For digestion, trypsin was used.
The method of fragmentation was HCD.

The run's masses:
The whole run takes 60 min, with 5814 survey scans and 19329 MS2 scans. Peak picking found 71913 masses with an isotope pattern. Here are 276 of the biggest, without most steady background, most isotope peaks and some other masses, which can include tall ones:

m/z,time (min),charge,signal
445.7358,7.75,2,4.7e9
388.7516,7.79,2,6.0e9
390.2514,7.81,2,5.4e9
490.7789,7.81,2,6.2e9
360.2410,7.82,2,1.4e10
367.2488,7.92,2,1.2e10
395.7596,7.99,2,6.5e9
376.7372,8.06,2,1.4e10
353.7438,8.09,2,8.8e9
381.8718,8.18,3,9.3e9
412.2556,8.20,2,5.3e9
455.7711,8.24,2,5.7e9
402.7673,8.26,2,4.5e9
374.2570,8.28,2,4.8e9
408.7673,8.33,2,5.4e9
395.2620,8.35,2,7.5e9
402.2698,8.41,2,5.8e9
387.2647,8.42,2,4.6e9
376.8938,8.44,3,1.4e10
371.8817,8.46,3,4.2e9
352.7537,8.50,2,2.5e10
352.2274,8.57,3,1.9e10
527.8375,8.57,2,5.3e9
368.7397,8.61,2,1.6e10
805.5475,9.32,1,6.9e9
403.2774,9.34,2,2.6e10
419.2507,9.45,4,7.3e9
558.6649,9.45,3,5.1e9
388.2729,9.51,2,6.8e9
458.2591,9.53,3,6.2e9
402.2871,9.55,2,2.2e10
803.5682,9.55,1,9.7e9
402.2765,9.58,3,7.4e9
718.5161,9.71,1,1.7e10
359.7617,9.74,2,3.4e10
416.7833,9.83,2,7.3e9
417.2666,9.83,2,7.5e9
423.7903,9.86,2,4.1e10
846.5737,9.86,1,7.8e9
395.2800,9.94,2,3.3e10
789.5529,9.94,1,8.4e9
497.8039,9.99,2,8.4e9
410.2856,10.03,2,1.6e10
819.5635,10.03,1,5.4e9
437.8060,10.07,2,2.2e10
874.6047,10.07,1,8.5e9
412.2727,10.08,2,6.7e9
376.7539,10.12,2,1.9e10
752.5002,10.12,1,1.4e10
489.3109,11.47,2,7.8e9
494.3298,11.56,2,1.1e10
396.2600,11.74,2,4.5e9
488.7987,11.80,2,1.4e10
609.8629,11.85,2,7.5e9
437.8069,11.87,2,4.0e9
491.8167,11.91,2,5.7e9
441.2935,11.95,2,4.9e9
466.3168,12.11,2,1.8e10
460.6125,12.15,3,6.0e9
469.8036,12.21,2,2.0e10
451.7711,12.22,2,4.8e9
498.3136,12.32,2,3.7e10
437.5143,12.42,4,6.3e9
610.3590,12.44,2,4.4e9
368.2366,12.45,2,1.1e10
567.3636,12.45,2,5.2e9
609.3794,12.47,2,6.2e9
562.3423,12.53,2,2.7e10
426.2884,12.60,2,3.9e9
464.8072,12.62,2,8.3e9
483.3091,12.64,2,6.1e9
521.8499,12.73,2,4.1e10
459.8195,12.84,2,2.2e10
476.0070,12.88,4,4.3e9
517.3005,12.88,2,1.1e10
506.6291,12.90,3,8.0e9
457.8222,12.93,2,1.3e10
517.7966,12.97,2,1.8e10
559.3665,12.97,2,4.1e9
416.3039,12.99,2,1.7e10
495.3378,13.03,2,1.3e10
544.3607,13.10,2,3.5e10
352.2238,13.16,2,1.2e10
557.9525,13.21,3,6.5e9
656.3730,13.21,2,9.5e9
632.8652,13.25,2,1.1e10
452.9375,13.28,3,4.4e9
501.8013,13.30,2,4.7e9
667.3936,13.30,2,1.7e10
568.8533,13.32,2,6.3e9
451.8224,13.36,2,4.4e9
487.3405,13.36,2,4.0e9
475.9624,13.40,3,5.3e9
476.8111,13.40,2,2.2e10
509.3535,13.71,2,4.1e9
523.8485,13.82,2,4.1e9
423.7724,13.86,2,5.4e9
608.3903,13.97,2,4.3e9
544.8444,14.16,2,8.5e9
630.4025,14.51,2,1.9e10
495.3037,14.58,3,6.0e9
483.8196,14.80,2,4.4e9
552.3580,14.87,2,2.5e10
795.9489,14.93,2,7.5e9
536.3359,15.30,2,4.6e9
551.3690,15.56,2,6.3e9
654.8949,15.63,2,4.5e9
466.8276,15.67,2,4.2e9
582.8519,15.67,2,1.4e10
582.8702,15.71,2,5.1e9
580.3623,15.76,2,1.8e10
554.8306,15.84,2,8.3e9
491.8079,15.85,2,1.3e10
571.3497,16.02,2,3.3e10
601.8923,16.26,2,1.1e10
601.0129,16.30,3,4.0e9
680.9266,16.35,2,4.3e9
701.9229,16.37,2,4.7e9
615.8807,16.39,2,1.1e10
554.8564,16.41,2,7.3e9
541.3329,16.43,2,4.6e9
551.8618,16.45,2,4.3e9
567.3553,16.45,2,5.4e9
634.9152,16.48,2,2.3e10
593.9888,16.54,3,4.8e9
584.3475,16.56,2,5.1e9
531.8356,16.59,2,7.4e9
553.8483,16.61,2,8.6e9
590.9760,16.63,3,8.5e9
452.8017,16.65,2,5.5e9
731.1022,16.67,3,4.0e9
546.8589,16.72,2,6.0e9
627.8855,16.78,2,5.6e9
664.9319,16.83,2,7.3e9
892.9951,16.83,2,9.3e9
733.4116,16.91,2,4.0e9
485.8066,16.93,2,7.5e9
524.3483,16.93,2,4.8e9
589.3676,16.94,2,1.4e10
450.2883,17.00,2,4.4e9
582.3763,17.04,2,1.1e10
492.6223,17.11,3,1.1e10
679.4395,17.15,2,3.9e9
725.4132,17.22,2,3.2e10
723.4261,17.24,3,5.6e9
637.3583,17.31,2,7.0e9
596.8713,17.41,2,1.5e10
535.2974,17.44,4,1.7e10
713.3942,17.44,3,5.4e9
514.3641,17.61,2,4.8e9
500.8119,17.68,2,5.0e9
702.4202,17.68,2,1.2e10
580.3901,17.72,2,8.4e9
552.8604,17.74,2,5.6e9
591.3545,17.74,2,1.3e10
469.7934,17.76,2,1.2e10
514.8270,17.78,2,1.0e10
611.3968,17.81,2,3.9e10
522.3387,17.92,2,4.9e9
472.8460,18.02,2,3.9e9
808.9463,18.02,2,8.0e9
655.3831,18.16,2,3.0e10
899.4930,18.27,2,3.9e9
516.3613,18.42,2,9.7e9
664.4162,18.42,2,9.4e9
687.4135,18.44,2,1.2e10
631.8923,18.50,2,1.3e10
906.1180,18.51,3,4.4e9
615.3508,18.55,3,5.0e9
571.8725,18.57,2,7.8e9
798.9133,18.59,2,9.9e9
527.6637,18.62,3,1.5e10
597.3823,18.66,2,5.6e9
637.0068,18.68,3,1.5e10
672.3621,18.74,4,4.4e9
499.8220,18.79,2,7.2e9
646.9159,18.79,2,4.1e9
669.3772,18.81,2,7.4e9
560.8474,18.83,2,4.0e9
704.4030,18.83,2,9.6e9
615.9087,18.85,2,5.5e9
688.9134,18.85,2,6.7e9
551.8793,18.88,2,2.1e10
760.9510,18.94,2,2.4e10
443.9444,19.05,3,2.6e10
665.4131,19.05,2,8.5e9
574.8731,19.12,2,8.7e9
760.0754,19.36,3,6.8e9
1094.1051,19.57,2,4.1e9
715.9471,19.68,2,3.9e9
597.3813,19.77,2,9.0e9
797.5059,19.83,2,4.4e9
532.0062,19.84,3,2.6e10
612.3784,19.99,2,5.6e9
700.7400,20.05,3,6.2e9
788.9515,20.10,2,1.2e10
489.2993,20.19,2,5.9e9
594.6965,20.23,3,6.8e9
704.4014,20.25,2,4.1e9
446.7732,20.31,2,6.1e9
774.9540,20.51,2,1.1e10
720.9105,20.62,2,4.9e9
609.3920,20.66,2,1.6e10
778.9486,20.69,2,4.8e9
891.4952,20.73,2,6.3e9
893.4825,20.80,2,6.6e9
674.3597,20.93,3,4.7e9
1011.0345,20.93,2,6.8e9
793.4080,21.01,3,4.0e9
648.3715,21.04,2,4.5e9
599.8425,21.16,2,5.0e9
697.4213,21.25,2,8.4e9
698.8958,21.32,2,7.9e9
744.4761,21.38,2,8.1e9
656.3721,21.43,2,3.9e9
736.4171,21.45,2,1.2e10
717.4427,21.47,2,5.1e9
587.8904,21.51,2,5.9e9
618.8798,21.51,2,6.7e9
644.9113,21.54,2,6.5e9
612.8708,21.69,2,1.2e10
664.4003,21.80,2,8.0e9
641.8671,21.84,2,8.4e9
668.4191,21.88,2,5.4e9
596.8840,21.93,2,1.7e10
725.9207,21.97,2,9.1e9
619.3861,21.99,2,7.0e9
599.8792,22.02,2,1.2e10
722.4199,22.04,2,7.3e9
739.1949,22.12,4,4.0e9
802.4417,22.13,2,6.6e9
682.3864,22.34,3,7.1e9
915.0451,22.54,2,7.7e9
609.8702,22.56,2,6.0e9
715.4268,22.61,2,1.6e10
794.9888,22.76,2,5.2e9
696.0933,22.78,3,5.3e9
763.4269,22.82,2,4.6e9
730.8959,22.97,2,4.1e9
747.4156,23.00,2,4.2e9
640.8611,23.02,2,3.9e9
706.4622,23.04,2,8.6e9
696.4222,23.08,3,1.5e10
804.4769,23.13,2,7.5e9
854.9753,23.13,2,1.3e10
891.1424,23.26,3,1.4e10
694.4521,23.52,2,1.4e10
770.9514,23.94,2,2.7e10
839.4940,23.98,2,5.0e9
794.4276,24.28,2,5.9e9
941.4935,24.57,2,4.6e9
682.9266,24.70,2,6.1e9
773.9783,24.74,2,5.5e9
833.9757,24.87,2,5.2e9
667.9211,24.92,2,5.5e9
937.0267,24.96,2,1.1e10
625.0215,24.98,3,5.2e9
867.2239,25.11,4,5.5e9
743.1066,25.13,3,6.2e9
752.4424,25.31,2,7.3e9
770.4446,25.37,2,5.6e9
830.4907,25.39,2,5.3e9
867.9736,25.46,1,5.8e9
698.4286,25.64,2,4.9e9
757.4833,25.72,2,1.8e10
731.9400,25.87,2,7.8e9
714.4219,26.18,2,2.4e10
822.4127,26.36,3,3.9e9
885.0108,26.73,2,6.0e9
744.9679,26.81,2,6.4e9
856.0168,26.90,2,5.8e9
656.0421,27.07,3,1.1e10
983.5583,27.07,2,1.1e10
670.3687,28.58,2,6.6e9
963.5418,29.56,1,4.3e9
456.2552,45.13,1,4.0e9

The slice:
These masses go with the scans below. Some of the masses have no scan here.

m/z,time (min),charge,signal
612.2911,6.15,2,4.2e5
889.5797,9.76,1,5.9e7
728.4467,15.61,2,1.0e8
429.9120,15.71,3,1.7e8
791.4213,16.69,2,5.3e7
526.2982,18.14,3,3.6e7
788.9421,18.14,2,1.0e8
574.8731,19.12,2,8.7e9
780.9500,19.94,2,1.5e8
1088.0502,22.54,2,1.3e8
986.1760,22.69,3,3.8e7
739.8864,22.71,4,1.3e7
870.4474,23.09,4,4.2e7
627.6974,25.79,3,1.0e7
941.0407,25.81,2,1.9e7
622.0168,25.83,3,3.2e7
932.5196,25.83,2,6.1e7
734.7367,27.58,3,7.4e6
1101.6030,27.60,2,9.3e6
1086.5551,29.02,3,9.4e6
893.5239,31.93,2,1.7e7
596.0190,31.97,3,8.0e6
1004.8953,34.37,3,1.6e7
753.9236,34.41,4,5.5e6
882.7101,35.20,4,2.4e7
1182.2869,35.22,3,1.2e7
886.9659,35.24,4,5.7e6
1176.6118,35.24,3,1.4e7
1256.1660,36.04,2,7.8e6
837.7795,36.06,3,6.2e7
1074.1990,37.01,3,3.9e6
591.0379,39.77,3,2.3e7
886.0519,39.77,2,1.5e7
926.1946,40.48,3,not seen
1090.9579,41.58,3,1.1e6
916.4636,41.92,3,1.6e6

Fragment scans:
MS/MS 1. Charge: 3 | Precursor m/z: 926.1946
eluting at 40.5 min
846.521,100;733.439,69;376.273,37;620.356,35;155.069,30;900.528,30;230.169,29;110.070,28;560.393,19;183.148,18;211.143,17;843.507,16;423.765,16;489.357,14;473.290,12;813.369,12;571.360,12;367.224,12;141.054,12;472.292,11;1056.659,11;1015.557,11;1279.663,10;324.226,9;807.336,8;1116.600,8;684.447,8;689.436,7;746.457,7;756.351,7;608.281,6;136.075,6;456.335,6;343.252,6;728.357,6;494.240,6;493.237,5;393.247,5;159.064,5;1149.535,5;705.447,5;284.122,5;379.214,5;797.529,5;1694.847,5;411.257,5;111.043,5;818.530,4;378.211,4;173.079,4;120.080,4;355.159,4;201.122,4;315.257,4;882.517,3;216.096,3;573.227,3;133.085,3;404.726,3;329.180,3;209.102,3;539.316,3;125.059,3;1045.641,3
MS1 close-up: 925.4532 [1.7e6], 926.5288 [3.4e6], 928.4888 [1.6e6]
Possible sequences:
1) [TMT6plex]-TAAFLLPILSQIYTDGPGEALK[TMT6plex] (confident)
Explained peaks:
- imm F, 120.080
- imm Y, 136.075
- int. LP-CO, 183.148
- int. LS, 201.122
- int. LP, 211.143
- int. SQ, 216.096
- intact tag, 230.169
- int. PGE, 284.122
- int. LLP, 324.226
- int. LSQ, 329.180
- int. PGEA, 355.159
- y1, 376.273
- int. PILS, 411.257
- b3, 473.290
- y2, 489.357
- int. PILSQ, 539.316
- y3, 560.393
- b4, 620.356
- y4, 689.436
- a5, 705.447
- b5, 733.439
- y5, 746.457
- a6, 818.530
- y6, 843.507
- b6, 846.521
- y7-H2O, 882.517
- y7, 900.528
- y8, 1015.557
- b8, 1056.659
- y9, 1116.600
- y10, 1279.663

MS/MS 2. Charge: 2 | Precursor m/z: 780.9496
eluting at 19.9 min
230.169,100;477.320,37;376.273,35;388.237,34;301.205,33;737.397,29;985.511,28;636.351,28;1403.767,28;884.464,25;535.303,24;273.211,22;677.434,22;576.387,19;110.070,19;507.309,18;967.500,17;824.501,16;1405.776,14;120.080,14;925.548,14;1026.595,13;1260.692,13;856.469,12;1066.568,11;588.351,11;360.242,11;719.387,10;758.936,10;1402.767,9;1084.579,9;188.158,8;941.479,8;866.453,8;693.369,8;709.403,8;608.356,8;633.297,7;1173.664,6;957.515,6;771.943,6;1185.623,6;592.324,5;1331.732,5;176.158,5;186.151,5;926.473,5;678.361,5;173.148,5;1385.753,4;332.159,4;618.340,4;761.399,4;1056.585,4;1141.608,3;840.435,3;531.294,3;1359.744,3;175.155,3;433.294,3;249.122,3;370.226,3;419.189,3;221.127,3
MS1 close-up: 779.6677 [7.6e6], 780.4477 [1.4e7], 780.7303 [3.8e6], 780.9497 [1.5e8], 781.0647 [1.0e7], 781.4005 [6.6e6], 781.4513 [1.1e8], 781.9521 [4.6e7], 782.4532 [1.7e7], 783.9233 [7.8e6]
Possible sequences:
1) [TMT6plex]-ASFTTFTVTK[TMT6plex] (confident)
Explained peaks:
- imm F, 120.080
- int. FT-CO, 221.127
- intact tag, 230.169
- int. FT, 249.122
- a1, 273.211
- b1, 301.205
- a2, 360.242
- b2-H2O, 370.226
- y1, 376.273
- b2, 388.237
- y2, 477.320
- a3, 507.309
- b3, 535.303
- y3, 576.387
- a4, 608.356
- b4-H2O, 618.340
- b4, 636.351
- y4, 677.434
- a5, 709.403
- b5-H2O, 719.387
- b5, 737.397
- p-H2O 2+, 771.943
- y5, 824.501
- a6, 856.469
- b6-H2O, 866.453
- b6, 884.464
- y6, 925.548
- a7, 957.515
- b7-H2O, 967.500
- b7, 985.511
- y7, 1026.595
- a8, 1056.585
- b8-H2O, 1066.568
- b8, 1084.579
- y8, 1173.664
- b9, 1185.623
- y9, 1260.692

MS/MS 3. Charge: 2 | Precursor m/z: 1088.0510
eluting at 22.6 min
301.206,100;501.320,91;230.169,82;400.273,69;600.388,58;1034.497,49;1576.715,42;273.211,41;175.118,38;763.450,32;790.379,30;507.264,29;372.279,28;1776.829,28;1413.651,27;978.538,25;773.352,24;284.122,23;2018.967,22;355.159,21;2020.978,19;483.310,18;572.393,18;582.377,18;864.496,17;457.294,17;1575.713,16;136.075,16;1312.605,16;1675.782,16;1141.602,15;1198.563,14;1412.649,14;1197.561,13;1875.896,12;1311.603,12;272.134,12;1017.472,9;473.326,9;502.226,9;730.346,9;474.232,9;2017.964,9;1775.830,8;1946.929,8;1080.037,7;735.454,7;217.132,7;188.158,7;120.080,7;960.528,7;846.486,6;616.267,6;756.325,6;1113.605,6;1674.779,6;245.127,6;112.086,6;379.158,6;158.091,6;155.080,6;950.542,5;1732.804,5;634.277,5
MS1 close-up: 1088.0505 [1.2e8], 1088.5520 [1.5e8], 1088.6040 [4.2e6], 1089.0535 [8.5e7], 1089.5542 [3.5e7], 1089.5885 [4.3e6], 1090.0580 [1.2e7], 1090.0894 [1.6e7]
Possible sequences:
1) [TMT6plex]-AVTVYTNYPFPGEAFNR (confident)
Explained peaks:
- imm R-NH3, 112.086
- imm F, 120.080
- imm Y, 136.075
- int. PG, 155.080
- y1-NH3, 158.091
- y1, 175.118
- int. PF-CO, 217.132
- intact tag, 230.169
- int. PF, 245.127
- y2-NH3, 272.134
- a1, 273.211
- int. PGE, 284.122
- b1, 301.206
- int. PGEA, 355.159
- a2, 372.279
- int. YTN, 379.158
- b2, 400.273
- a3, 473.326
- b3-H2O, 483.310
- b3, 501.320
- int. PGEAF, 502.226
- y4, 507.264
- a4, 572.393
- b4-H2O, 582.377
- b4, 600.388
- int. PGEAFN, 616.267
- a5, 735.454
- b5, 763.450
- y7-NH3, 773.352
- y7, 790.379
- b6-H2O, 846.486
- b6, 864.496
- a7, 950.542
- b7-H2O, 960.528
- b7, 978.538
- y9-NH3, 1017.472
- y9, 1034.497
- a8, 1113.605
- b8, 1141.602
- y10, 1197.561
- y10 isotope, 1198.563
- y11, 1311.603
- y11 isotope, 1312.605
- y12, 1412.649
- y13, 1575.713
- y14, 1674.779
- y15, 1775.830

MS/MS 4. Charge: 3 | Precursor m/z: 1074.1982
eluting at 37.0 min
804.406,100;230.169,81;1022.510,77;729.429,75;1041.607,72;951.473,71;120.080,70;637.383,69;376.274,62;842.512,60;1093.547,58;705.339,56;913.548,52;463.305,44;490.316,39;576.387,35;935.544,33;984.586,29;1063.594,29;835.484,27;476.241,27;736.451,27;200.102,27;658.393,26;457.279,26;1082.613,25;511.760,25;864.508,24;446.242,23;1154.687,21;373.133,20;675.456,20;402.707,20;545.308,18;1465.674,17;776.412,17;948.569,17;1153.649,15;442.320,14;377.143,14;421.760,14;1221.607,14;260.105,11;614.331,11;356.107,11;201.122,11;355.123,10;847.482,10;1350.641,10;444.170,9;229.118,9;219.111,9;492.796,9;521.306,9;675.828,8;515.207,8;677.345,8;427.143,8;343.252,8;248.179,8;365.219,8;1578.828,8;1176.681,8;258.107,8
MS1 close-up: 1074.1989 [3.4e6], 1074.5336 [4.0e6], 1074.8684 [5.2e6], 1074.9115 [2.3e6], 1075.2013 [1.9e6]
Possible sequences:
1) [TMT6plex]-TDVC[Carbamidomethyl]VFAAQEDLETMQAFAQVFNK[TMT6plex] (confident)
Explained peaks:
- imm F, 120.080
- int. AQ, 200.102
- int. DL-CO, 201.122
- int. FA, 219.111
- int. DL, 229.118
- intact tag, 230.169
- int. QE, 258.107
- int. VC[Carbamidomethyl], 260.105
- int. QED-H2O, 355.123
- int. QED, 373.133
- y1, 376.274
- int. AQED, 444.170
- b2, 446.242
- y2, 490.316
- b3, 545.308
- y3, 637.383
- a4, 677.345
- b4, 705.339
- y4, 736.451
- a5, 776.412
- b5, 804.406
- y5-NH3, 847.482
- y5, 864.508
- y6, 935.544
- b6, 951.473
- b7, 1022.510
- y7, 1082.613
- b8, 1093.547
- y8, 1153.649
- b9, 1221.607
- b10, 1350.641
- b11, 1465.674

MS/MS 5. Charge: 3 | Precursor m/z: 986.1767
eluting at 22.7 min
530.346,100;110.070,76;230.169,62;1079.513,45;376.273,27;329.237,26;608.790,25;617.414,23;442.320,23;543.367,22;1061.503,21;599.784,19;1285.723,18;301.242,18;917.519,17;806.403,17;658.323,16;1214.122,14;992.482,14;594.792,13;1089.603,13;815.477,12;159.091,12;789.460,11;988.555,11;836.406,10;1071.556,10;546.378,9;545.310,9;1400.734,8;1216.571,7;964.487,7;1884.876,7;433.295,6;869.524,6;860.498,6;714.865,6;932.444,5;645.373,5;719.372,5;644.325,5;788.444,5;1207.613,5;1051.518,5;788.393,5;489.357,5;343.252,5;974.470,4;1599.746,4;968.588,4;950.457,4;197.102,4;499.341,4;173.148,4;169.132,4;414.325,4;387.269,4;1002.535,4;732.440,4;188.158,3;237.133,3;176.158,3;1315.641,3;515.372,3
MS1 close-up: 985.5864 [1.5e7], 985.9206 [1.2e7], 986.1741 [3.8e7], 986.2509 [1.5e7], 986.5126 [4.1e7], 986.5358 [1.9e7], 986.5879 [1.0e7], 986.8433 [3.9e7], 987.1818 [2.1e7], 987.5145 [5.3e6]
Possible sequences:
1) [TMT6plex]-LSDSSSWSHVLQDPVTAGAGDAGLK[TMT6plex] (confident)
Explained peaks:
- imm H, 110.070
- imm W, 159.091
- intact tag, 230.169
- int. HV, 237.133
- b1, 343.252
- y1, 376.273
- y2, 489.357
- b3, 545.310
- y3, 546.378
- b9-H2O 2+, 599.784
- b9 2+, 608.790
- y4, 617.414
- b10 2+, 658.323
- b11 2+, 714.865
- b5, 719.372
- y5, 732.440
- b6-H2O, 788.393
- y6, 789.460
- b6, 806.403
- b13 2+, 836.406
- y7, 860.498
- y8, 917.519
- a7, 964.487
- b7-H2O, 974.470
- y9, 988.555
- b7, 992.482
- a8, 1051.518
- b8-H2O, 1061.503
- b8, 1079.513
- y10, 1089.603
- b9, 1216.571
- y12, 1285.723
- b10, 1315.641
Further peaks fit a co-eluting peptide: [TMT6plex]-VLTPTQVMNRPSSISWDGLDPGK[TMT6plex], 3+, precursor 986.20. Ions: y2 433.295, b2 442.320, y3 530.346, b3 543.367, y4 645.373, y6 815.477, b6 869.524, b7 968.588

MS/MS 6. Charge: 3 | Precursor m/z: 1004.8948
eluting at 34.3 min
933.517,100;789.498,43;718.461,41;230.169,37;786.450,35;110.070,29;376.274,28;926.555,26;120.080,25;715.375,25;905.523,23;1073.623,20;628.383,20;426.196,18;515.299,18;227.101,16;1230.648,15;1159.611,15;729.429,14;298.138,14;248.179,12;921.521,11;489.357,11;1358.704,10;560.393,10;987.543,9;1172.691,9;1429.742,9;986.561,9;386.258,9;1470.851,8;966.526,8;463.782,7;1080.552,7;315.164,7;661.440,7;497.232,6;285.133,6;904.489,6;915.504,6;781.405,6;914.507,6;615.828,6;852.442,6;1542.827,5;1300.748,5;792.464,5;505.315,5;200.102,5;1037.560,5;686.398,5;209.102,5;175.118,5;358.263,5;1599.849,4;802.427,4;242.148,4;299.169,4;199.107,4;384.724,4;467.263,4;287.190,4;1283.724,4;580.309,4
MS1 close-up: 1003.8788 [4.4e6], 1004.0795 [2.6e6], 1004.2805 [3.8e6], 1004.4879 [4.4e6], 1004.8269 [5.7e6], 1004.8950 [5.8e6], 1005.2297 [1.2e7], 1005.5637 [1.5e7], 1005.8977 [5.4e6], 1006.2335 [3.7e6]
Possible sequences:
1) [TMT6plex]-GVEITGFPEAQALGLQVFHAGTALK[TMT6plex] (confident)
Explained peaks:
- imm H, 110.070
- imm F, 120.080
- int. PE-CO, 199.107
- int. AQ, 200.102
- int. HA, 209.102
- int. PE, 227.101
- intact tag, 230.169
- int. LQ, 242.148
- int. FH, 285.133
- b1, 287.190
- int. PEA, 298.138
- int. GLQ, 299.169
- a2, 358.263
- y1, 376.274
- b2, 386.258
- int. PEAQ, 426.196
- y7 2+, 463.782
- y2, 489.357
- int. PEAQA, 497.232
- b3, 515.299
- y3, 560.393
- b4, 628.383
- y4, 661.440
- y5, 718.461
- b5, 729.429
- b6, 786.450
- y6, 789.498
- a7, 905.523
- b7-H2O, 915.504
- y7, 926.555
- b7, 933.517
- y8, 1073.623
- b9, 1159.611
- y9, 1172.691
- b10, 1230.648
- y10-NH3, 1283.724
- y10, 1300.748
- b11, 1358.704
- b12, 1429.742
- y12, 1470.851
- b13, 1542.827
- b14, 1599.849

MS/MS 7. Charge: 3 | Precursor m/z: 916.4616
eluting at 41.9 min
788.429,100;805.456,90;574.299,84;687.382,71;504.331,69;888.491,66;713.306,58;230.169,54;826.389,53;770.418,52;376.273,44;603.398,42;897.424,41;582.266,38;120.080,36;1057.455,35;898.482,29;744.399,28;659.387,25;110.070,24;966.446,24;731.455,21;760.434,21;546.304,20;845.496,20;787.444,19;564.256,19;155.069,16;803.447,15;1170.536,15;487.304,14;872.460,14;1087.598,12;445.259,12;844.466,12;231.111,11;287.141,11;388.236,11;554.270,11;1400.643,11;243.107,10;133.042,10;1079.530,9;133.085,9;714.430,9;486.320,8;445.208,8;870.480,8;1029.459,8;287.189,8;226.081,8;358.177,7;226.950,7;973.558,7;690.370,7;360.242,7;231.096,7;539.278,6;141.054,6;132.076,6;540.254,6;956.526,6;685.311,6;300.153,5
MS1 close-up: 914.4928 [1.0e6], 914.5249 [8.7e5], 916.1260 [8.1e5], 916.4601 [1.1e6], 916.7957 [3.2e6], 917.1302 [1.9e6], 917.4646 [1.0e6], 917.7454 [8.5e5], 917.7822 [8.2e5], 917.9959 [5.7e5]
Possible sequences:
1) [Acetyl]-MIASHMIAC[Carbamidomethyl]LFTELNQNQVQK[TMT6plex] (confident)
Explained peaks:
- imm H, 110.070
- imm F, 120.080
- imm C(cam), 133.042
- intact tag, 230.169
- b2, 287.141
- b3, 358.177
- y1, 376.273
- b4, 445.208
- y2-H2O, 486.320
- y2-NH3, 487.304
- y2, 504.331
- a5, 554.270
- b5-H2O, 564.256
- b5, 582.266
- y3, 603.398
- a6, 685.311
- b6, 713.306
- y4-NH3, 714.430
- y4, 731.455
- b7, 826.389
- y5, 845.496
- b8, 897.424
- y6-NH3, 956.526
- y6, 973.558
- a9, 1029.459
- b9, 1057.455
- y7, 1087.598
- b10, 1170.536
- b12-H2O, 1400.643

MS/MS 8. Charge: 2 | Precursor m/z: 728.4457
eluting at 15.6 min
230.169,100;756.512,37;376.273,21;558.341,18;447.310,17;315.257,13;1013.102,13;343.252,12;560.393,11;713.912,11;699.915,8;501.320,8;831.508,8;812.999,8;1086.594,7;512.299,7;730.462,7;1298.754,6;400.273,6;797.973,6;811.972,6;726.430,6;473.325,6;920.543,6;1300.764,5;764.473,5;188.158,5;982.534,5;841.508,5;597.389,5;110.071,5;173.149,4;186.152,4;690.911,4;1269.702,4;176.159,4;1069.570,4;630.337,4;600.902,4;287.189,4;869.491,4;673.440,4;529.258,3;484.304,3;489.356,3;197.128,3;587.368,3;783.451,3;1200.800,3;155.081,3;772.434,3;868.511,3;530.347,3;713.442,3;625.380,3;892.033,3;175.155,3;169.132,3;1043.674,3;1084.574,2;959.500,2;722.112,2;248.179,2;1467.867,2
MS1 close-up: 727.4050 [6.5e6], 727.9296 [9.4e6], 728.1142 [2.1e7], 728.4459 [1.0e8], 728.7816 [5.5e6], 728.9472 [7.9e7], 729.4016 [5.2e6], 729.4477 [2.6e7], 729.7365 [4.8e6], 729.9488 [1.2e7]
Possible sequences:
1) [TMT6plex]-GPQITGPSLK[TMT6plex] (probable)
Explained peaks:
- intact tag, 230.169
- b1, 287.189
- y1, 376.273
- a3, 484.304
- y2, 489.356
- b3, 512.299
- a4, 597.389
- b4, 625.380
- y4, 673.440
- b5, 726.430
- y5, 730.462
- b6, 783.451
- y6, 831.508

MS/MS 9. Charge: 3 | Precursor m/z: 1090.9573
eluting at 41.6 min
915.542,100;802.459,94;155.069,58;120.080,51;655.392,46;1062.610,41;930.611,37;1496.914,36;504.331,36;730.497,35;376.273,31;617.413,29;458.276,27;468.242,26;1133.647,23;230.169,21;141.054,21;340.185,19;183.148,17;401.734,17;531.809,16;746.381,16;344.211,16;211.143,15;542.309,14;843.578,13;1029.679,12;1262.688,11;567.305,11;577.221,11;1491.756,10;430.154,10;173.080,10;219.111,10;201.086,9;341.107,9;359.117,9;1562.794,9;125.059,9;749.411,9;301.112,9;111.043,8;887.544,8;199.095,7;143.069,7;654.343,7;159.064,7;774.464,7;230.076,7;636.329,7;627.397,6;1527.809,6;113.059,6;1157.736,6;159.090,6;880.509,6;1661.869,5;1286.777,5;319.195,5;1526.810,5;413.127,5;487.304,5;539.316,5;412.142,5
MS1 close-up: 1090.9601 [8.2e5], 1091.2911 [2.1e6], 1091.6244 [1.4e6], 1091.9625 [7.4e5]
Possible sequences:
1) [TMT6plex]-NPTLFIFAENDAVIPLEQVSILIQK[TMT6plex] (confident)
Explained peaks:
- imm F, 120.080
- int. IP-CO, 183.148
- int. AE, 201.086
- int. IP, 211.143
- int. FA, 219.111
- int. ND, 230.076
- intact tag, 230.169
- int. NDA, 301.112
- int. PLE, 340.185
- int. END-H2O, 341.107
- b1, 344.211
- int. END, 359.117
- y1, 376.273
- int. AEND, 430.154
- int. PLEQ, 468.242
- y2-NH3, 487.304
- y2, 504.331
- b3, 542.309
- y3, 617.413
- a4, 627.397
- int. PLEQVS, 654.343
- b4, 655.392
- y4, 730.497
- a5, 774.464
- b5, 802.459
- y5, 843.578
- a6, 887.544
- b6, 915.542
- y6, 930.611
- y7, 1029.679
- b7, 1062.610
- b8, 1133.647
- y8, 1157.736
- b9, 1262.688
- y9, 1286.777
- b11, 1491.756
- y11, 1496.914
- b12, 1562.794
- b13, 1661.869

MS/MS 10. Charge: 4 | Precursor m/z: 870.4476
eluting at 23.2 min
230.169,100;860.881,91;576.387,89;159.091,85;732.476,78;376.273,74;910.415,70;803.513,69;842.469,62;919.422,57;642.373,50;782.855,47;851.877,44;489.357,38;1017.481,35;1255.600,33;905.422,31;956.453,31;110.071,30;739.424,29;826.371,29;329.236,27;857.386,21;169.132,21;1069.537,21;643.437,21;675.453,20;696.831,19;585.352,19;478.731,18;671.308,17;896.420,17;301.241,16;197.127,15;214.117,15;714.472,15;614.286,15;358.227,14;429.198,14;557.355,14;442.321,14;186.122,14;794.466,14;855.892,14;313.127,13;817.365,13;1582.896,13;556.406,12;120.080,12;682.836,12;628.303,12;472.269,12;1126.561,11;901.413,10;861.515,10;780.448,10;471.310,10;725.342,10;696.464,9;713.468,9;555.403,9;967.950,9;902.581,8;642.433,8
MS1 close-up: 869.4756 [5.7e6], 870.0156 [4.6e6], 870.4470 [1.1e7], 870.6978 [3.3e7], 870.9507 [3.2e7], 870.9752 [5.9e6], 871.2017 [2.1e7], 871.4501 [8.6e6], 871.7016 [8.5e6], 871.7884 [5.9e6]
Possible sequences:
1) [TMT6plex]-SC[Carbamidomethyl]HGWVLGEHGDSSVPVWSGVNVAGVSLK[TMT6plex] (confident)
Explained peaks:
- imm H, 110.071
- imm W, 159.091
- int. VP-CO, 169.132
- int. VN-CO, 186.122
- int. VP, 197.127
- int. VN, 214.117
- intact tag, 230.169
- y5-NH3 2+, 358.227
- y1, 376.273
- b5 2+, 429.198
- b6 2+, 478.731
- y2, 489.357
- y3, 576.387
- b3, 614.286
- b9 2+, 628.303
- b4, 671.308
- y4, 675.453
- b10 2+, 696.831
- y5-H2O, 714.472
- b11 2+, 725.342
- y5, 732.476
- b12 2+, 782.855
- y6, 803.513
- b13-H2O 2+, 817.365
- b13 2+, 826.371
- b5, 857.386
- b14-H2O 2+, 860.881
- y7, 902.581
- b15-H2O 2+, 910.415
- b15 2+, 919.422
- b6, 956.453
- b16 2+, 967.950
- b17 2+, 1017.481
- b7, 1069.537
- b8, 1126.561
- b9, 1255.600

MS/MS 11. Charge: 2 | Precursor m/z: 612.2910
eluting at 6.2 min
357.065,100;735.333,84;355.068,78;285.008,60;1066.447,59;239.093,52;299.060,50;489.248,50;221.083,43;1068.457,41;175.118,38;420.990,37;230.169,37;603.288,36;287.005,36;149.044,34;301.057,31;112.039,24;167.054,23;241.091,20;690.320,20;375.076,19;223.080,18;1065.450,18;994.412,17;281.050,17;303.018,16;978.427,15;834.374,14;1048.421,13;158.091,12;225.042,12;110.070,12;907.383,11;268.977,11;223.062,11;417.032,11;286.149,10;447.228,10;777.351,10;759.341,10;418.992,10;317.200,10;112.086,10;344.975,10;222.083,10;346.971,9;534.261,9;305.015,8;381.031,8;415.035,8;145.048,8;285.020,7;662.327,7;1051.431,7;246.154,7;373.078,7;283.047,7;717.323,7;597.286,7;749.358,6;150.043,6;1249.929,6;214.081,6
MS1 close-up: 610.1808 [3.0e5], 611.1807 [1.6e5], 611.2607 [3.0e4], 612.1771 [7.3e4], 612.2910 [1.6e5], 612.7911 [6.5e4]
Possible sequences:
1) [TMT6plex]-SGDGGSSGSGAR (confident)
Explained peaks:
- imm R-NH3, 112.086
- y1-NH3, 158.091
- y1, 175.118
- intact tag, 230.169
- y2, 246.154
- y3-NH3, 286.149
- b1, 317.200
- y5, 447.228
- b3, 489.248
- y6, 534.261
- b5, 603.288
- a6, 662.327
- b6, 690.320
- y9-H2O, 717.323
- y9, 735.333
- a7, 749.358
- b7-H2O, 759.341
- b7, 777.351
- b8, 834.374
- y11, 907.383
- b10, 978.427

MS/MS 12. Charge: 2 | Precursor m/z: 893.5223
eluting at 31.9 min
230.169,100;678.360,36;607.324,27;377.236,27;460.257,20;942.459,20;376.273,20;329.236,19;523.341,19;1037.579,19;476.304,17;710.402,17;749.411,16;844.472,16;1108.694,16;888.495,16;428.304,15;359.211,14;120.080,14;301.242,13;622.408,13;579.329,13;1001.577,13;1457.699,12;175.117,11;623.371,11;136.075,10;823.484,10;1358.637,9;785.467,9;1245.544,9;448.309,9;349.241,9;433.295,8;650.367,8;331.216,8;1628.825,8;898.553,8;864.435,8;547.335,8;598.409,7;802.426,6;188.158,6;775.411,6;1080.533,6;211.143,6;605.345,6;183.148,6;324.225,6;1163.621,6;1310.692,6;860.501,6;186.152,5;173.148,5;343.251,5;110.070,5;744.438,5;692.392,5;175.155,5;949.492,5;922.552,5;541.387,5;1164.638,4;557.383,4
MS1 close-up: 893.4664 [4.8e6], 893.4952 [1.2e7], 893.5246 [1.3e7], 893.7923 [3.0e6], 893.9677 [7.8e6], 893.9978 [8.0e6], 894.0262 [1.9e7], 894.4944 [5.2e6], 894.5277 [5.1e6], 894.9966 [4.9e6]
Possible sequences:
1) [TMT6plex]-ETFAPILYVFK[TMT6plex] (confident)
Explained peaks:
- imm F, 120.080
- imm Y, 136.075
- intact tag, 230.169
- int. PIL, 324.225
- a1, 331.216
- b1, 359.211
- y1, 376.273
- b2, 460.257
- y2, 523.341
- a3, 579.329
- b3, 607.324
- y3, 622.408
- a4, 650.367
- b4, 678.360
- b5, 775.411
- y4, 785.467
- a6, 860.501
- b6, 888.495
- y5, 898.553
- b7, 1001.577
- y7, 1108.694
- b8, 1164.638
Further peaks fit a co-eluting peptide: [TMT6plex]-VVIGMDVAASEFYR, 2+, precursor 893.47. Ions: y1 175.117, b2 428.304, b3 541.387, b4 598.409, b6 844.472, y8 942.459, y11 1245.544, y12 1358.637, y13 1457.699

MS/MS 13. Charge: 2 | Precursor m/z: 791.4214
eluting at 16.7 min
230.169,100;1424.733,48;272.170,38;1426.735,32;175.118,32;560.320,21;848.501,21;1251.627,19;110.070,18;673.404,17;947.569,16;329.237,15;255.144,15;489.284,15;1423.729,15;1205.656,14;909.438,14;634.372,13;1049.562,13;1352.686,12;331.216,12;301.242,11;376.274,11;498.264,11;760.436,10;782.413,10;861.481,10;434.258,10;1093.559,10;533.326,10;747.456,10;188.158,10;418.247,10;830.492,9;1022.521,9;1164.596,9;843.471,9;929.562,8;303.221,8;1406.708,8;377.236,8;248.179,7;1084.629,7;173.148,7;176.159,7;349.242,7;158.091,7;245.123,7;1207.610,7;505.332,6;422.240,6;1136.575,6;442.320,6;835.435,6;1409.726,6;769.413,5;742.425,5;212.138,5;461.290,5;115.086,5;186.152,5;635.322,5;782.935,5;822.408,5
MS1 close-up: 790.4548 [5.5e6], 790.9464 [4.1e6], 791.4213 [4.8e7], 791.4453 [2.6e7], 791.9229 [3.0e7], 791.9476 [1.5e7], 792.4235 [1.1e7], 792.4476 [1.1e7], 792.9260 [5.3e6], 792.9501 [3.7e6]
Possible sequences:
1) [TMT6plex]-TSAALSTMGSAISR (confident)
Explained peaks:
- y1-NH3, 158.091
- y1, 175.118
- intact tag, 230.169
- y2-NH3, 245.123
- a1, 303.221
- b1, 331.216
- b2, 418.247
- a3, 461.290
- b3, 489.284
- b4, 560.320
- b5, 673.404
- b6-H2O, 742.425
- b6, 760.436
- p-H2O 2+, 782.413
- y8, 822.408
- b7-H2O, 843.471
- b7, 861.481
- y9, 909.438
- y10, 1022.521
- y11, 1093.559
- b10, 1136.575
- y12, 1164.596
- b11, 1207.610
- y13, 1251.627

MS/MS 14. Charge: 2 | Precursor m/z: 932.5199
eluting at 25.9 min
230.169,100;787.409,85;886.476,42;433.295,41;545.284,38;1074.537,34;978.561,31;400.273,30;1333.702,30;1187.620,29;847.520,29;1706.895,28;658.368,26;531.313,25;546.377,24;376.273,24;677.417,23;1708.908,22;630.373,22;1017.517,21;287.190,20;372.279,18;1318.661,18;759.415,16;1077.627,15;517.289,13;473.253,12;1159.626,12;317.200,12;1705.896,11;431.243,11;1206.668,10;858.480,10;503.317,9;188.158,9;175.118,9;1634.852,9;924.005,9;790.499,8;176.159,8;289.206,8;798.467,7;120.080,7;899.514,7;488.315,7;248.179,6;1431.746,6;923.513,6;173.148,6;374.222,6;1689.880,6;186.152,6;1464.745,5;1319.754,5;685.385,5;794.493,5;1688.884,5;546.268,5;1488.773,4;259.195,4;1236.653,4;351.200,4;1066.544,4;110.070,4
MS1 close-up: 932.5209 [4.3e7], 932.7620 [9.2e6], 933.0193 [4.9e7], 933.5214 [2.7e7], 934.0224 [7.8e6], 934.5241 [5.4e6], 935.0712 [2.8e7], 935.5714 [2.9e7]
Possible sequences:
1) [TMT6plex]-SGGNLEVMGLMLGK[TMT6plex] (confident)
Explained peaks:
- intact tag, 230.169
- a1, 289.206
- b1, 317.200
- b2, 374.222
- y1, 376.273
- b3, 431.243
- y2, 433.295
- a4, 517.289
- b4, 545.284
- y3, 546.377
- a5, 630.373
- b5, 658.368
- y4, 677.417
- a6, 759.415
- b6, 787.409
- y5, 790.499
- y6, 847.520
- a7, 858.480
- b7, 886.476
- p-H2O 2+, 923.513
- p-NH3 2+, 924.005
- y7, 978.561
- b8, 1017.517
- b9, 1074.537
- y8, 1077.627
- a10, 1159.626
- b10, 1187.620
- y9, 1206.668
- b11, 1318.661
- y10, 1319.754
- b12, 1431.746
- b13, 1488.773

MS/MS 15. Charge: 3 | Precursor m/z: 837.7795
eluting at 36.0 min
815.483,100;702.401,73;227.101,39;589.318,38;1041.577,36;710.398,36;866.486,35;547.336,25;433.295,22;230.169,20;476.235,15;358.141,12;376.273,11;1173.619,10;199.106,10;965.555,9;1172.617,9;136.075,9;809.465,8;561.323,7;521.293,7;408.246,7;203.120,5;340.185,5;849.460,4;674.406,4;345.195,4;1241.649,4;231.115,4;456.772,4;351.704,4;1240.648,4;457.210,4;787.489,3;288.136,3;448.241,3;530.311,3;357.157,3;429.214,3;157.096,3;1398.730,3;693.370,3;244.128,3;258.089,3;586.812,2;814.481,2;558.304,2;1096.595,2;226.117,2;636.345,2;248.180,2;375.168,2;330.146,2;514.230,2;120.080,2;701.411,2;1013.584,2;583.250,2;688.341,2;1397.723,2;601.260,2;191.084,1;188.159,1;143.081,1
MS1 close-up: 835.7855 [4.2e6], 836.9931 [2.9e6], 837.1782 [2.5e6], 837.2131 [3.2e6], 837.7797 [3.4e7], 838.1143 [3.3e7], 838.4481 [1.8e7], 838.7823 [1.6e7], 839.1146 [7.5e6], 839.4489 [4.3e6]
Possible sequences:
1) [TMT6plex]-DMIILPEMVGSMVGVYNGK[TMT6plex] (confident)
Explained peaks:
- imm Y, 136.075
- int. VG, 157.096
- int. PE-CO, 199.106
- int. MV-CO, 203.120
- int. VGS-H2O, 226.117
- int. PE, 227.101
- intact tag, 230.169
- int. MV, 231.115
- int. VGS, 244.128
- int. MVG, 288.136
- int. LPE, 340.185
- b1, 345.195
- int. PEM, 358.141
- int. MVGS, 375.168
- y1, 376.273
- y2, 433.295
- a2, 448.241
- int. PEMV, 457.210
- b2, 476.235
- int. PEMVG, 514.230
- y3-NH3, 530.311
- y3, 547.336
- a3, 561.323
- b3, 589.318
- int. PEMVGS, 601.260
- a4, 674.406
- y4-NH3, 693.370
- b4, 702.401
- y4, 710.398
- a5, 787.489
- y5, 809.465
- b5, 815.483
- y6-NH3, 849.460
- y6, 866.486
- y7, 965.555
- a7, 1013.584
- b7, 1041.577
- y8, 1096.595
- b8, 1172.617
- b8 isotope, 1173.619
- y10, 1240.648
- y10 isotope, 1241.649
- b11-H2O, 1397.723
- b11-H2O isotope, 1398.730

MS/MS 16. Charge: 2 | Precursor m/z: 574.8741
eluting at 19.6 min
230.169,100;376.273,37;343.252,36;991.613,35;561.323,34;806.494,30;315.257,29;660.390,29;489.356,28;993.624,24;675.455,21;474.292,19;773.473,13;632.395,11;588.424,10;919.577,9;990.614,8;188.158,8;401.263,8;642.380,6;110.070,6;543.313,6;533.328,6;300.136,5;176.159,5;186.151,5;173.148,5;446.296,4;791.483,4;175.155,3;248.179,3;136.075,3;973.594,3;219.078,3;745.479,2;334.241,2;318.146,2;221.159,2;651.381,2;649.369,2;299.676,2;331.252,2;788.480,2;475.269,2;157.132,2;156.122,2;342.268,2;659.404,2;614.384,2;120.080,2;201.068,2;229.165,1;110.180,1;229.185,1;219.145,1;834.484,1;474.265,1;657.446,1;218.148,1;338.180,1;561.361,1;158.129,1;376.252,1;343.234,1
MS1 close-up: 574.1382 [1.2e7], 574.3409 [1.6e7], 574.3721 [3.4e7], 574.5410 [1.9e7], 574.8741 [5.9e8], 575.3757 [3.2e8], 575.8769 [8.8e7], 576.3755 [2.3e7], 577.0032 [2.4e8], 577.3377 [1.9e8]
Possible sequences: not identified

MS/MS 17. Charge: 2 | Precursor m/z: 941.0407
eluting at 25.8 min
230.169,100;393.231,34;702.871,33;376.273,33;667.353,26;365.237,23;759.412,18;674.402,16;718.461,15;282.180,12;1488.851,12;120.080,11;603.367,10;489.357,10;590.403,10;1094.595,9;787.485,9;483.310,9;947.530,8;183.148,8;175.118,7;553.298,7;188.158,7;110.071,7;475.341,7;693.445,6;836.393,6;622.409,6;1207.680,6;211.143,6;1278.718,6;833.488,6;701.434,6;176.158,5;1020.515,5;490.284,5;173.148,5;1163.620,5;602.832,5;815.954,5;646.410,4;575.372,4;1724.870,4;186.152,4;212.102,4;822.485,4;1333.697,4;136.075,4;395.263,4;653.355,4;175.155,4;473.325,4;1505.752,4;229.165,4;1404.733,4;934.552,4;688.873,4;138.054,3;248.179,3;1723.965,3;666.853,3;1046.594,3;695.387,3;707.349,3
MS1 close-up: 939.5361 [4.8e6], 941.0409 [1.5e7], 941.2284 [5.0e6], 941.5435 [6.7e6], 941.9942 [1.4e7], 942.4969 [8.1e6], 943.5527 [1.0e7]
Possible sequences:
1) [TMT6plex]-YPLALFNDQTLK[TMT6plex] (confident)
Explained peaks:
- imm F, 120.080
- imm Y, 136.075
- int. PL-CO, 183.148
- int. PL, 211.143
- intact tag, 230.169
- int. PLA, 282.180
- a1, 365.237
- y1, 376.273
- b1, 393.231
- int. PLAL, 395.263
- y2, 489.357
- b2, 490.284
- a3, 575.372
- y3, 590.403
- b3, 603.367
- a4, 646.410
- b4, 674.402
- y4-NH3, 701.434
- y4, 718.461
- b5, 787.485
- y5, 833.488
- b6, 934.552
- y6, 947.530
- y7, 1094.595
- b8, 1163.620
- y8, 1207.680
- y9, 1278.718
- y11, 1488.851

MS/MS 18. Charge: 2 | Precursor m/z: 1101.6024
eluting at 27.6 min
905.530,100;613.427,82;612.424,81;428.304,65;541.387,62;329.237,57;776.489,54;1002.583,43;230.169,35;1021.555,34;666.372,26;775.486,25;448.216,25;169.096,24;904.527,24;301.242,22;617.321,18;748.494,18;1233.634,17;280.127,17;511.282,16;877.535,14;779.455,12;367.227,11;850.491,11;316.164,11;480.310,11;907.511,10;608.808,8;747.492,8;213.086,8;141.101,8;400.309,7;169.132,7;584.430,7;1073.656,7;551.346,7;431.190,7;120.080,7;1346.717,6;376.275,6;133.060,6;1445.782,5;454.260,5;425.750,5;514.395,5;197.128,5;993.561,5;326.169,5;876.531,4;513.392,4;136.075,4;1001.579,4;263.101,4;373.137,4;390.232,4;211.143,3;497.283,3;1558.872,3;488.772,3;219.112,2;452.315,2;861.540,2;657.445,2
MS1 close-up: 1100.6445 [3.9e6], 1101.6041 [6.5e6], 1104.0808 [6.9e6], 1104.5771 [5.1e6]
Possible sequences:
1) [TMT6plex]-HIADLAGNPDLVLPVPAFN (confident)
Explained peaks:
- imm F, 120.080
- y1, 133.060
- intact tag, 230.169
- y2-NH3, 263.101
- y2, 280.127
- int. PAF, 316.164
- int. PDL, 326.169
- b1, 367.227
- y4-NH3, 431.190
- y4, 448.216
- a2, 452.315
- b2, 480.310
- b3, 551.346
- b10-NH3 2+, 608.808
- b10 2+, 617.321
- b4, 666.372
- b5, 779.455
- b6, 850.491
- b7, 907.511
- a8, 993.561
- b8, 1021.555
- b10, 1233.634
- b11, 1346.717
- b12, 1445.782
- b13, 1558.872

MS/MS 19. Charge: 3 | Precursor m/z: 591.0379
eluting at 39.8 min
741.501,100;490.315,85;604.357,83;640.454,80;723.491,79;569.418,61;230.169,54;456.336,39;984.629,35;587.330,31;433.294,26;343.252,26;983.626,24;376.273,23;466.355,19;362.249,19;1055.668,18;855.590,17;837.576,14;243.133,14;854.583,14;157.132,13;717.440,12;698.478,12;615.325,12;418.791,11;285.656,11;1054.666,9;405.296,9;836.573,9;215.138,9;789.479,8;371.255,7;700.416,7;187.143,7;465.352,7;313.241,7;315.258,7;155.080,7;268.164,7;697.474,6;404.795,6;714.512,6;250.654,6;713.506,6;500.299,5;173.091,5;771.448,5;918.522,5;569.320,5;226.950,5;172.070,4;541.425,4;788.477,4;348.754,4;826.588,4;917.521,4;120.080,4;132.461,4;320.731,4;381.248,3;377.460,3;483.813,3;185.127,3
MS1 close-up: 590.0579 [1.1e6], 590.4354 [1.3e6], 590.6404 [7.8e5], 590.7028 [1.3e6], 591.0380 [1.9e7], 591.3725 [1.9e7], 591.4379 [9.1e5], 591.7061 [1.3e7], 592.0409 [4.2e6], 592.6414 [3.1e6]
Possible sequences:
1) [TMT6plex]-LLLATIEAINGGK[TMT6plex] (confident)
Explained peaks:
- int. AT-H2O, 155.080
- int. LA-CO, 157.132
- int. NG, 172.070
- int. AT, 173.091
- int. LA, 185.127
- int. TI-CO, 187.143
- int. TI, 215.138
- intact tag, 230.169
- int. IE, 243.133
- a1, 315.258
- b1, 343.252
- y1, 376.273
- y2, 433.294
- b2, 456.336
- y3, 490.315
- a3, 541.425
- b3, 569.418
- y4-NH3, 587.330
- y4, 604.357
- b4, 640.454
- y5-NH3, 700.416
- a5, 713.506
- y5, 717.440
- b5-H2O, 723.491
- b5, 741.501
- y6-NH3, 771.448
- y6, 788.477
- a6, 826.588
- b6-H2O, 836.573
- b6, 854.583
- y7, 917.521
- b7, 983.626
- b8, 1054.666

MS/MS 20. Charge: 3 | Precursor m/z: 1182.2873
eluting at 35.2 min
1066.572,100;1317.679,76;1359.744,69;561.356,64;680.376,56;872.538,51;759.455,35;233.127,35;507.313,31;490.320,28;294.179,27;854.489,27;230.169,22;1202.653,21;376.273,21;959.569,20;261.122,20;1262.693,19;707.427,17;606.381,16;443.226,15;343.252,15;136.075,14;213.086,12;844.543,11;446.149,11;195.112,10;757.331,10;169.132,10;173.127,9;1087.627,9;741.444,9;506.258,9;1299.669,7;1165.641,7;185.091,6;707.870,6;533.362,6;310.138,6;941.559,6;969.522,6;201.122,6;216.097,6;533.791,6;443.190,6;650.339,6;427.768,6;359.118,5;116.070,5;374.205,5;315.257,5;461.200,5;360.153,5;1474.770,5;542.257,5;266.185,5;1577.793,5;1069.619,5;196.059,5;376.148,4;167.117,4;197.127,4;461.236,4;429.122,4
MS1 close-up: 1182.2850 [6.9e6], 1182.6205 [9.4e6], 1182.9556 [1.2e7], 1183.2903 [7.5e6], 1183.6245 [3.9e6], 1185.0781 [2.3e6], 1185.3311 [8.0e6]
Possible sequences:
1) [TMT6plex]-LFAPTLSQDDP[Oxidation]YLSIYDPPVPDFTVMK[TMT6plex] via the M+1 peak (probable)
Explained peaks:
- imm Y, 136.075
- int. PP-CO, 167.117
- int. PV-CO, 169.132
- int. LS-CO, 173.127
- int. DP-CO, 185.091
- int. PP, 195.112
- int. PV, 197.127
- int. LS, 201.122
- int. DP, 213.086
- int. SQ, 216.097
- intact tag, 230.169
- int. PPV, 294.179
- int. DPP, 310.138
- a1, 315.257
- b1, 343.252
- int. QDD, 359.118
- int. PDF, 360.153
- int. YDP, 376.148
- y1, 376.273
- int. SQDD, 446.149
- int. PDFT, 461.200
- b2, 490.320
- int. PPVPD, 506.258
- y2, 507.313
- a3, 533.362
- y7 2+, 533.791
- b3, 561.356
- y3, 606.381
- y10 2+, 680.376
- y4, 707.427
- b5-H2O, 741.444
- b5, 759.455
- a6, 844.543
- y5, 854.489
- b6, 872.538
- b7-H2O, 941.559
- b7, 959.569
- y6, 969.522
- y7, 1066.572
- b8-H2O, 1069.619
- b8, 1087.627
- y8, 1165.641
- b9, 1202.653
- y9, 1262.693
- b10-H2O, 1299.669
- b10, 1317.679
- y10, 1359.744
- y11, 1474.770

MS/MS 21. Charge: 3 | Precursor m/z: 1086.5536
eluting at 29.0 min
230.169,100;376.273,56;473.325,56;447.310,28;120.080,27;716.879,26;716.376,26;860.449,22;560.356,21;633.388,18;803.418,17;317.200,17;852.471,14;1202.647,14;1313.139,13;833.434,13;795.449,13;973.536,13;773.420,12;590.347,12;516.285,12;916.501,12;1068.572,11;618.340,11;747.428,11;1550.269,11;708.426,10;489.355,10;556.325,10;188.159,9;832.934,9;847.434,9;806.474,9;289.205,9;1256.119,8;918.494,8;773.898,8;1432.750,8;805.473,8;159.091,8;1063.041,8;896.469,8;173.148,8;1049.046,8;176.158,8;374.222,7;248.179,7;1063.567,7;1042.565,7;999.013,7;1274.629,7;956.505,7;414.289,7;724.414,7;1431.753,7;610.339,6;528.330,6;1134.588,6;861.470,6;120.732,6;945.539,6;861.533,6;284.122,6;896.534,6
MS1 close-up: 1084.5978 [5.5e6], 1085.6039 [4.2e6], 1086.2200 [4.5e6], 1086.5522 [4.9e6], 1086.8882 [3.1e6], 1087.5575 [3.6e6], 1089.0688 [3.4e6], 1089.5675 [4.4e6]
Possible sequences:
1) [TMT6plex]-SGPFGQIFRPDN[Deamidated]FVFGQSGAGNNWAK[TMT6plex] (likely)
2) [TMT6plex]-SGPFGQIFRPDNFVFGQSGAGNNWAK[TMT6plex] via the M+1 peak (unlikely)
3) [TMT6plex]-SGPFGQIFRPDNFVFGQ[Deamidated]SGAGNNWAK[TMT6plex] (unlikely)
Explained peaks (top candidate):
- imm F, 120.080
- imm W, 159.091
- intact tag, 230.169
- a1, 289.205
- b1, 317.200
- b2, 374.222
- y1, 376.273
- y2, 447.310
- a4, 590.347
- b9 2+, 610.339
- b4, 618.340
- y3, 633.388
- b11 2+, 716.376
- b11 2+ isotope, 716.879
- y4, 747.428
- b12 2+, 773.898
- b6, 803.418
- b13 2+, 847.434
- y5, 861.470
- b7, 916.501
- y6, 918.494
- b16 2+, 999.013
- b17 2+, 1063.041
- b8, 1063.567
- b9-NH3, 1202.647
- b22 2+, 1256.119
- b23 2+, 1313.139
- b11, 1431.753
- b11 isotope, 1432.750

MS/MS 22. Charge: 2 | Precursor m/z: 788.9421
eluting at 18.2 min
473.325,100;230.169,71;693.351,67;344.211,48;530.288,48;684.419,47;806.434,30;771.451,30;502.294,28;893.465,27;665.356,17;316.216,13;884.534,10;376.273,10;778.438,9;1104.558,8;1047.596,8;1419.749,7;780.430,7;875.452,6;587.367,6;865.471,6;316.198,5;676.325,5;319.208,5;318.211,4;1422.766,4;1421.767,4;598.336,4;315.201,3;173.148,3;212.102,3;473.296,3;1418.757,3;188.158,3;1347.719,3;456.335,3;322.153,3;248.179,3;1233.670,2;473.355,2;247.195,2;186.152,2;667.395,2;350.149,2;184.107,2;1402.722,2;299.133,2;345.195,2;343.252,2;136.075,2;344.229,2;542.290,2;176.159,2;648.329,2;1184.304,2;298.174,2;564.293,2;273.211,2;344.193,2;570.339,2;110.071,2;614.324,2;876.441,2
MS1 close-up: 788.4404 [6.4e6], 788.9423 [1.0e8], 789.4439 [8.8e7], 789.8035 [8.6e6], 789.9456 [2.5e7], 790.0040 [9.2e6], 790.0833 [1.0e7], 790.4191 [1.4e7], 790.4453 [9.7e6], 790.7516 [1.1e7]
Possible sequences:
1) [TMT6plex]-NWYISPNPK[TMT6plex] (confident)
Explained peaks:
- imm Y, 136.075
- int. PN-CO, 184.107
- int. PN, 212.102
- intact tag, 230.169
- int. ISP, 298.174
- int. SPN, 299.133
- a1, 316.216
- int. WY-CO, 322.153
- b1, 344.211
- int. WY, 350.149
- y1, 376.273
- y2, 473.325
- a2, 502.294
- b2, 530.288
- y3-NH3, 570.339
- y3, 587.367
- a3, 665.356
- y4-NH3, 667.395
- b3-NH3, 676.325
- y4, 684.419
- b3, 693.351
- y5, 771.451
- a4, 778.438
- p-NH3 2+, 780.430
- b4, 806.434
- a5, 865.471
- b5-H2O, 875.452
- b5-NH3, 876.441
- y6, 884.534
- b5, 893.465
- y7, 1047.596
- b7, 1104.558
- y8, 1233.670

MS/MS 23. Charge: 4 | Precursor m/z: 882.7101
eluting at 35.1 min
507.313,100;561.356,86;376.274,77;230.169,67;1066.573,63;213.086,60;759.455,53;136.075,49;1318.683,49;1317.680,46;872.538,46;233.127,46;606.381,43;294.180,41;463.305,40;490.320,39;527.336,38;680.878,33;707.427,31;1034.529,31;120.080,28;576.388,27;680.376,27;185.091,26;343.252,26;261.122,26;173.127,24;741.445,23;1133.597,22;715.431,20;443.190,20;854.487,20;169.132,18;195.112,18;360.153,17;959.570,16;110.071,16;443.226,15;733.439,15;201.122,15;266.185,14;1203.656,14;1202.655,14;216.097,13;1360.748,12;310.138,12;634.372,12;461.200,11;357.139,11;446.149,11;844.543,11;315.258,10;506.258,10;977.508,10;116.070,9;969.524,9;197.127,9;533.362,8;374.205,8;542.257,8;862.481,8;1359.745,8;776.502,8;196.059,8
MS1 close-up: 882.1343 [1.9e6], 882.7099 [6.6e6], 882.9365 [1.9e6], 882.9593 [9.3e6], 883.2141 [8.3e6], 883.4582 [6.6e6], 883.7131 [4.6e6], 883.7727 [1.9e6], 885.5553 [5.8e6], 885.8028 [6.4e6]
Possible sequences:
1) [TMT6plex]-LFAPTLSQDDPYLSIYDPPVPDFTVMK[TMT6plex] (confident)
Explained peaks:
- imm F, 120.080
- imm Y, 136.075
- int. PV-CO, 169.132
- int. LS-CO, 173.127
- int. DP-CO, 185.091
- int. PP, 195.112
- int. PV, 197.127
- int. LS, 201.122
- int. DP, 213.086
- int. SQ, 216.097
- intact tag, 230.169
- int. PY-CO, 233.127
- int. PY, 261.122
- int. PPV, 294.180
- int. DPP, 310.138
- a1, 315.258
- b1, 343.252
- int. PDF, 360.153
- int. PYL, 374.205
- y1, 376.274
- int. SQDD, 446.149
- int. PDFT, 461.200
- b2, 490.320
- int. PPVPD, 506.258
- y2, 507.313
- a3, 533.362
- b3, 561.356
- y3, 606.381
- y10 2+, 680.376
- y10 2+ isotope, 680.878
- y4, 707.427
- b5-H2O, 741.445
- b5, 759.455
- a6, 844.543
- y5, 854.487
- b6, 872.538
- b7, 959.570
- y6, 969.524
- y7, 1066.573
- b9, 1202.655
- b9 isotope, 1203.656
- b10, 1317.680
- b10 isotope, 1318.683
- y10, 1359.745
- y10 isotope, 1360.748

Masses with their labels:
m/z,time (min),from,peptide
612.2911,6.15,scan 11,[TMT6plex]-SGDGGSSGSGAR
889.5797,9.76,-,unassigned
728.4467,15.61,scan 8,[TMT6plex]-GPQITGPSLK[TMT6plex]
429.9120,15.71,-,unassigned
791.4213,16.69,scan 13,[TMT6plex]-TSAALSTMGSAISR
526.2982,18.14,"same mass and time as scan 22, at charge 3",[TMT6plex]-NWYISPNPK[TMT6plex]
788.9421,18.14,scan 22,[TMT6plex]-NWYISPNPK[TMT6plex]
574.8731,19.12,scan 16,unassigned
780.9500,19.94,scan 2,[TMT6plex]-ASFTTFTVTK[TMT6plex]
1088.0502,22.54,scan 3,[TMT6plex]-AVTVYTNYPFPGEAFNR
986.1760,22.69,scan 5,[TMT6plex]-LSDSSSWSHVLQDPVTAGAGDAGLK[TMT6plex]
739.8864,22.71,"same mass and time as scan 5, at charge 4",[TMT6plex]-LSDSSSWSHVLQDPVTAGAGDAGLK[TMT6plex]
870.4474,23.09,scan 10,[TMT6plex]-SC[Carbamidomethyl]HGWVLGEHGDSSVPVWSGVNVAGVSLK[TMT6plex]
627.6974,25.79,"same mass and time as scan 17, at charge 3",[TMT6plex]-YPLALFNDQTLK[TMT6plex]
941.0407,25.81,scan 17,[TMT6plex]-YPLALFNDQTLK[TMT6plex]
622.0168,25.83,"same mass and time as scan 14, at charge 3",[TMT6plex]-SGGNLEVMGLMLGK[TMT6plex]
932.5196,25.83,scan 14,[TMT6plex]-SGGNLEVMGLMLGK[TMT6plex]
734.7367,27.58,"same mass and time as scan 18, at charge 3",[TMT6plex]-HIADLAGNPDLVLPVPAFN
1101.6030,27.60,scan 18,[TMT6plex]-HIADLAGNPDLVLPVPAFN
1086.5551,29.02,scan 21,[TMT6plex]-SGPFGQIFRPDN[Deamidated]FVFGQSGAGNNWAK[TMT6plex] (modification uncertain)
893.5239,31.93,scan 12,[TMT6plex]-ETFAPILYVFK[TMT6plex]
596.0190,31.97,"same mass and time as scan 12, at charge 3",[TMT6plex]-ETFAPILYVFK[TMT6plex]
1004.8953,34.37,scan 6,[TMT6plex]-GVEITGFPEAQALGLQVFHAGTALK[TMT6plex]
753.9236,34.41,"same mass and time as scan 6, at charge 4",[TMT6plex]-GVEITGFPEAQALGLQVFHAGTALK[TMT6plex]
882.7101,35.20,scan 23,[TMT6plex]-LFAPTLSQDDPYLSIYDPPVPDFTVMK[TMT6plex]
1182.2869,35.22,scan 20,[TMT6plex]-LFAPTLSQDDP[Oxidation]YLSIYDPPVPDFTVMK[TMT6plex] via the M+1 peak
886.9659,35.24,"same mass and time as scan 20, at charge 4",[TMT6plex]-LFAPTLSQDDP[Oxidation]YLSIYDPPVPDFTVMK[TMT6plex] via the M+1 peak
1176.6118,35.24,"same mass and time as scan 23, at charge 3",[TMT6plex]-LFAPTLSQDDPYLSIYDPPVPDFTVMK[TMT6plex]
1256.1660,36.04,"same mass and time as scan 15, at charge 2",[TMT6plex]-DMIILPEMVGSMVGVYNGK[TMT6plex]
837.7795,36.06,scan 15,[TMT6plex]-DMIILPEMVGSMVGVYNGK[TMT6plex]
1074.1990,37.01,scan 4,[TMT6plex]-TDVC[Carbamidomethyl]VFAAQEDLETMQAFAQVFNK[TMT6plex]
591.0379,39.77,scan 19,[TMT6plex]-LLLATIEAINGGK[TMT6plex]
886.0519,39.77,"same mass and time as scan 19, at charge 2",[TMT6plex]-LLLATIEAINGGK[TMT6plex]
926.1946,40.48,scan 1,[TMT6plex]-TAAFLLPILSQIYTDGPGEALK[TMT6plex]
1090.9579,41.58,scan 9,[TMT6plex]-NPTLFIFAENDAVIPLEQVSILIQK[TMT6plex]
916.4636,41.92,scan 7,[Acetyl]-MIASHMIAC[Carbamidomethyl]LFTELNQNQVQK[TMT6plex]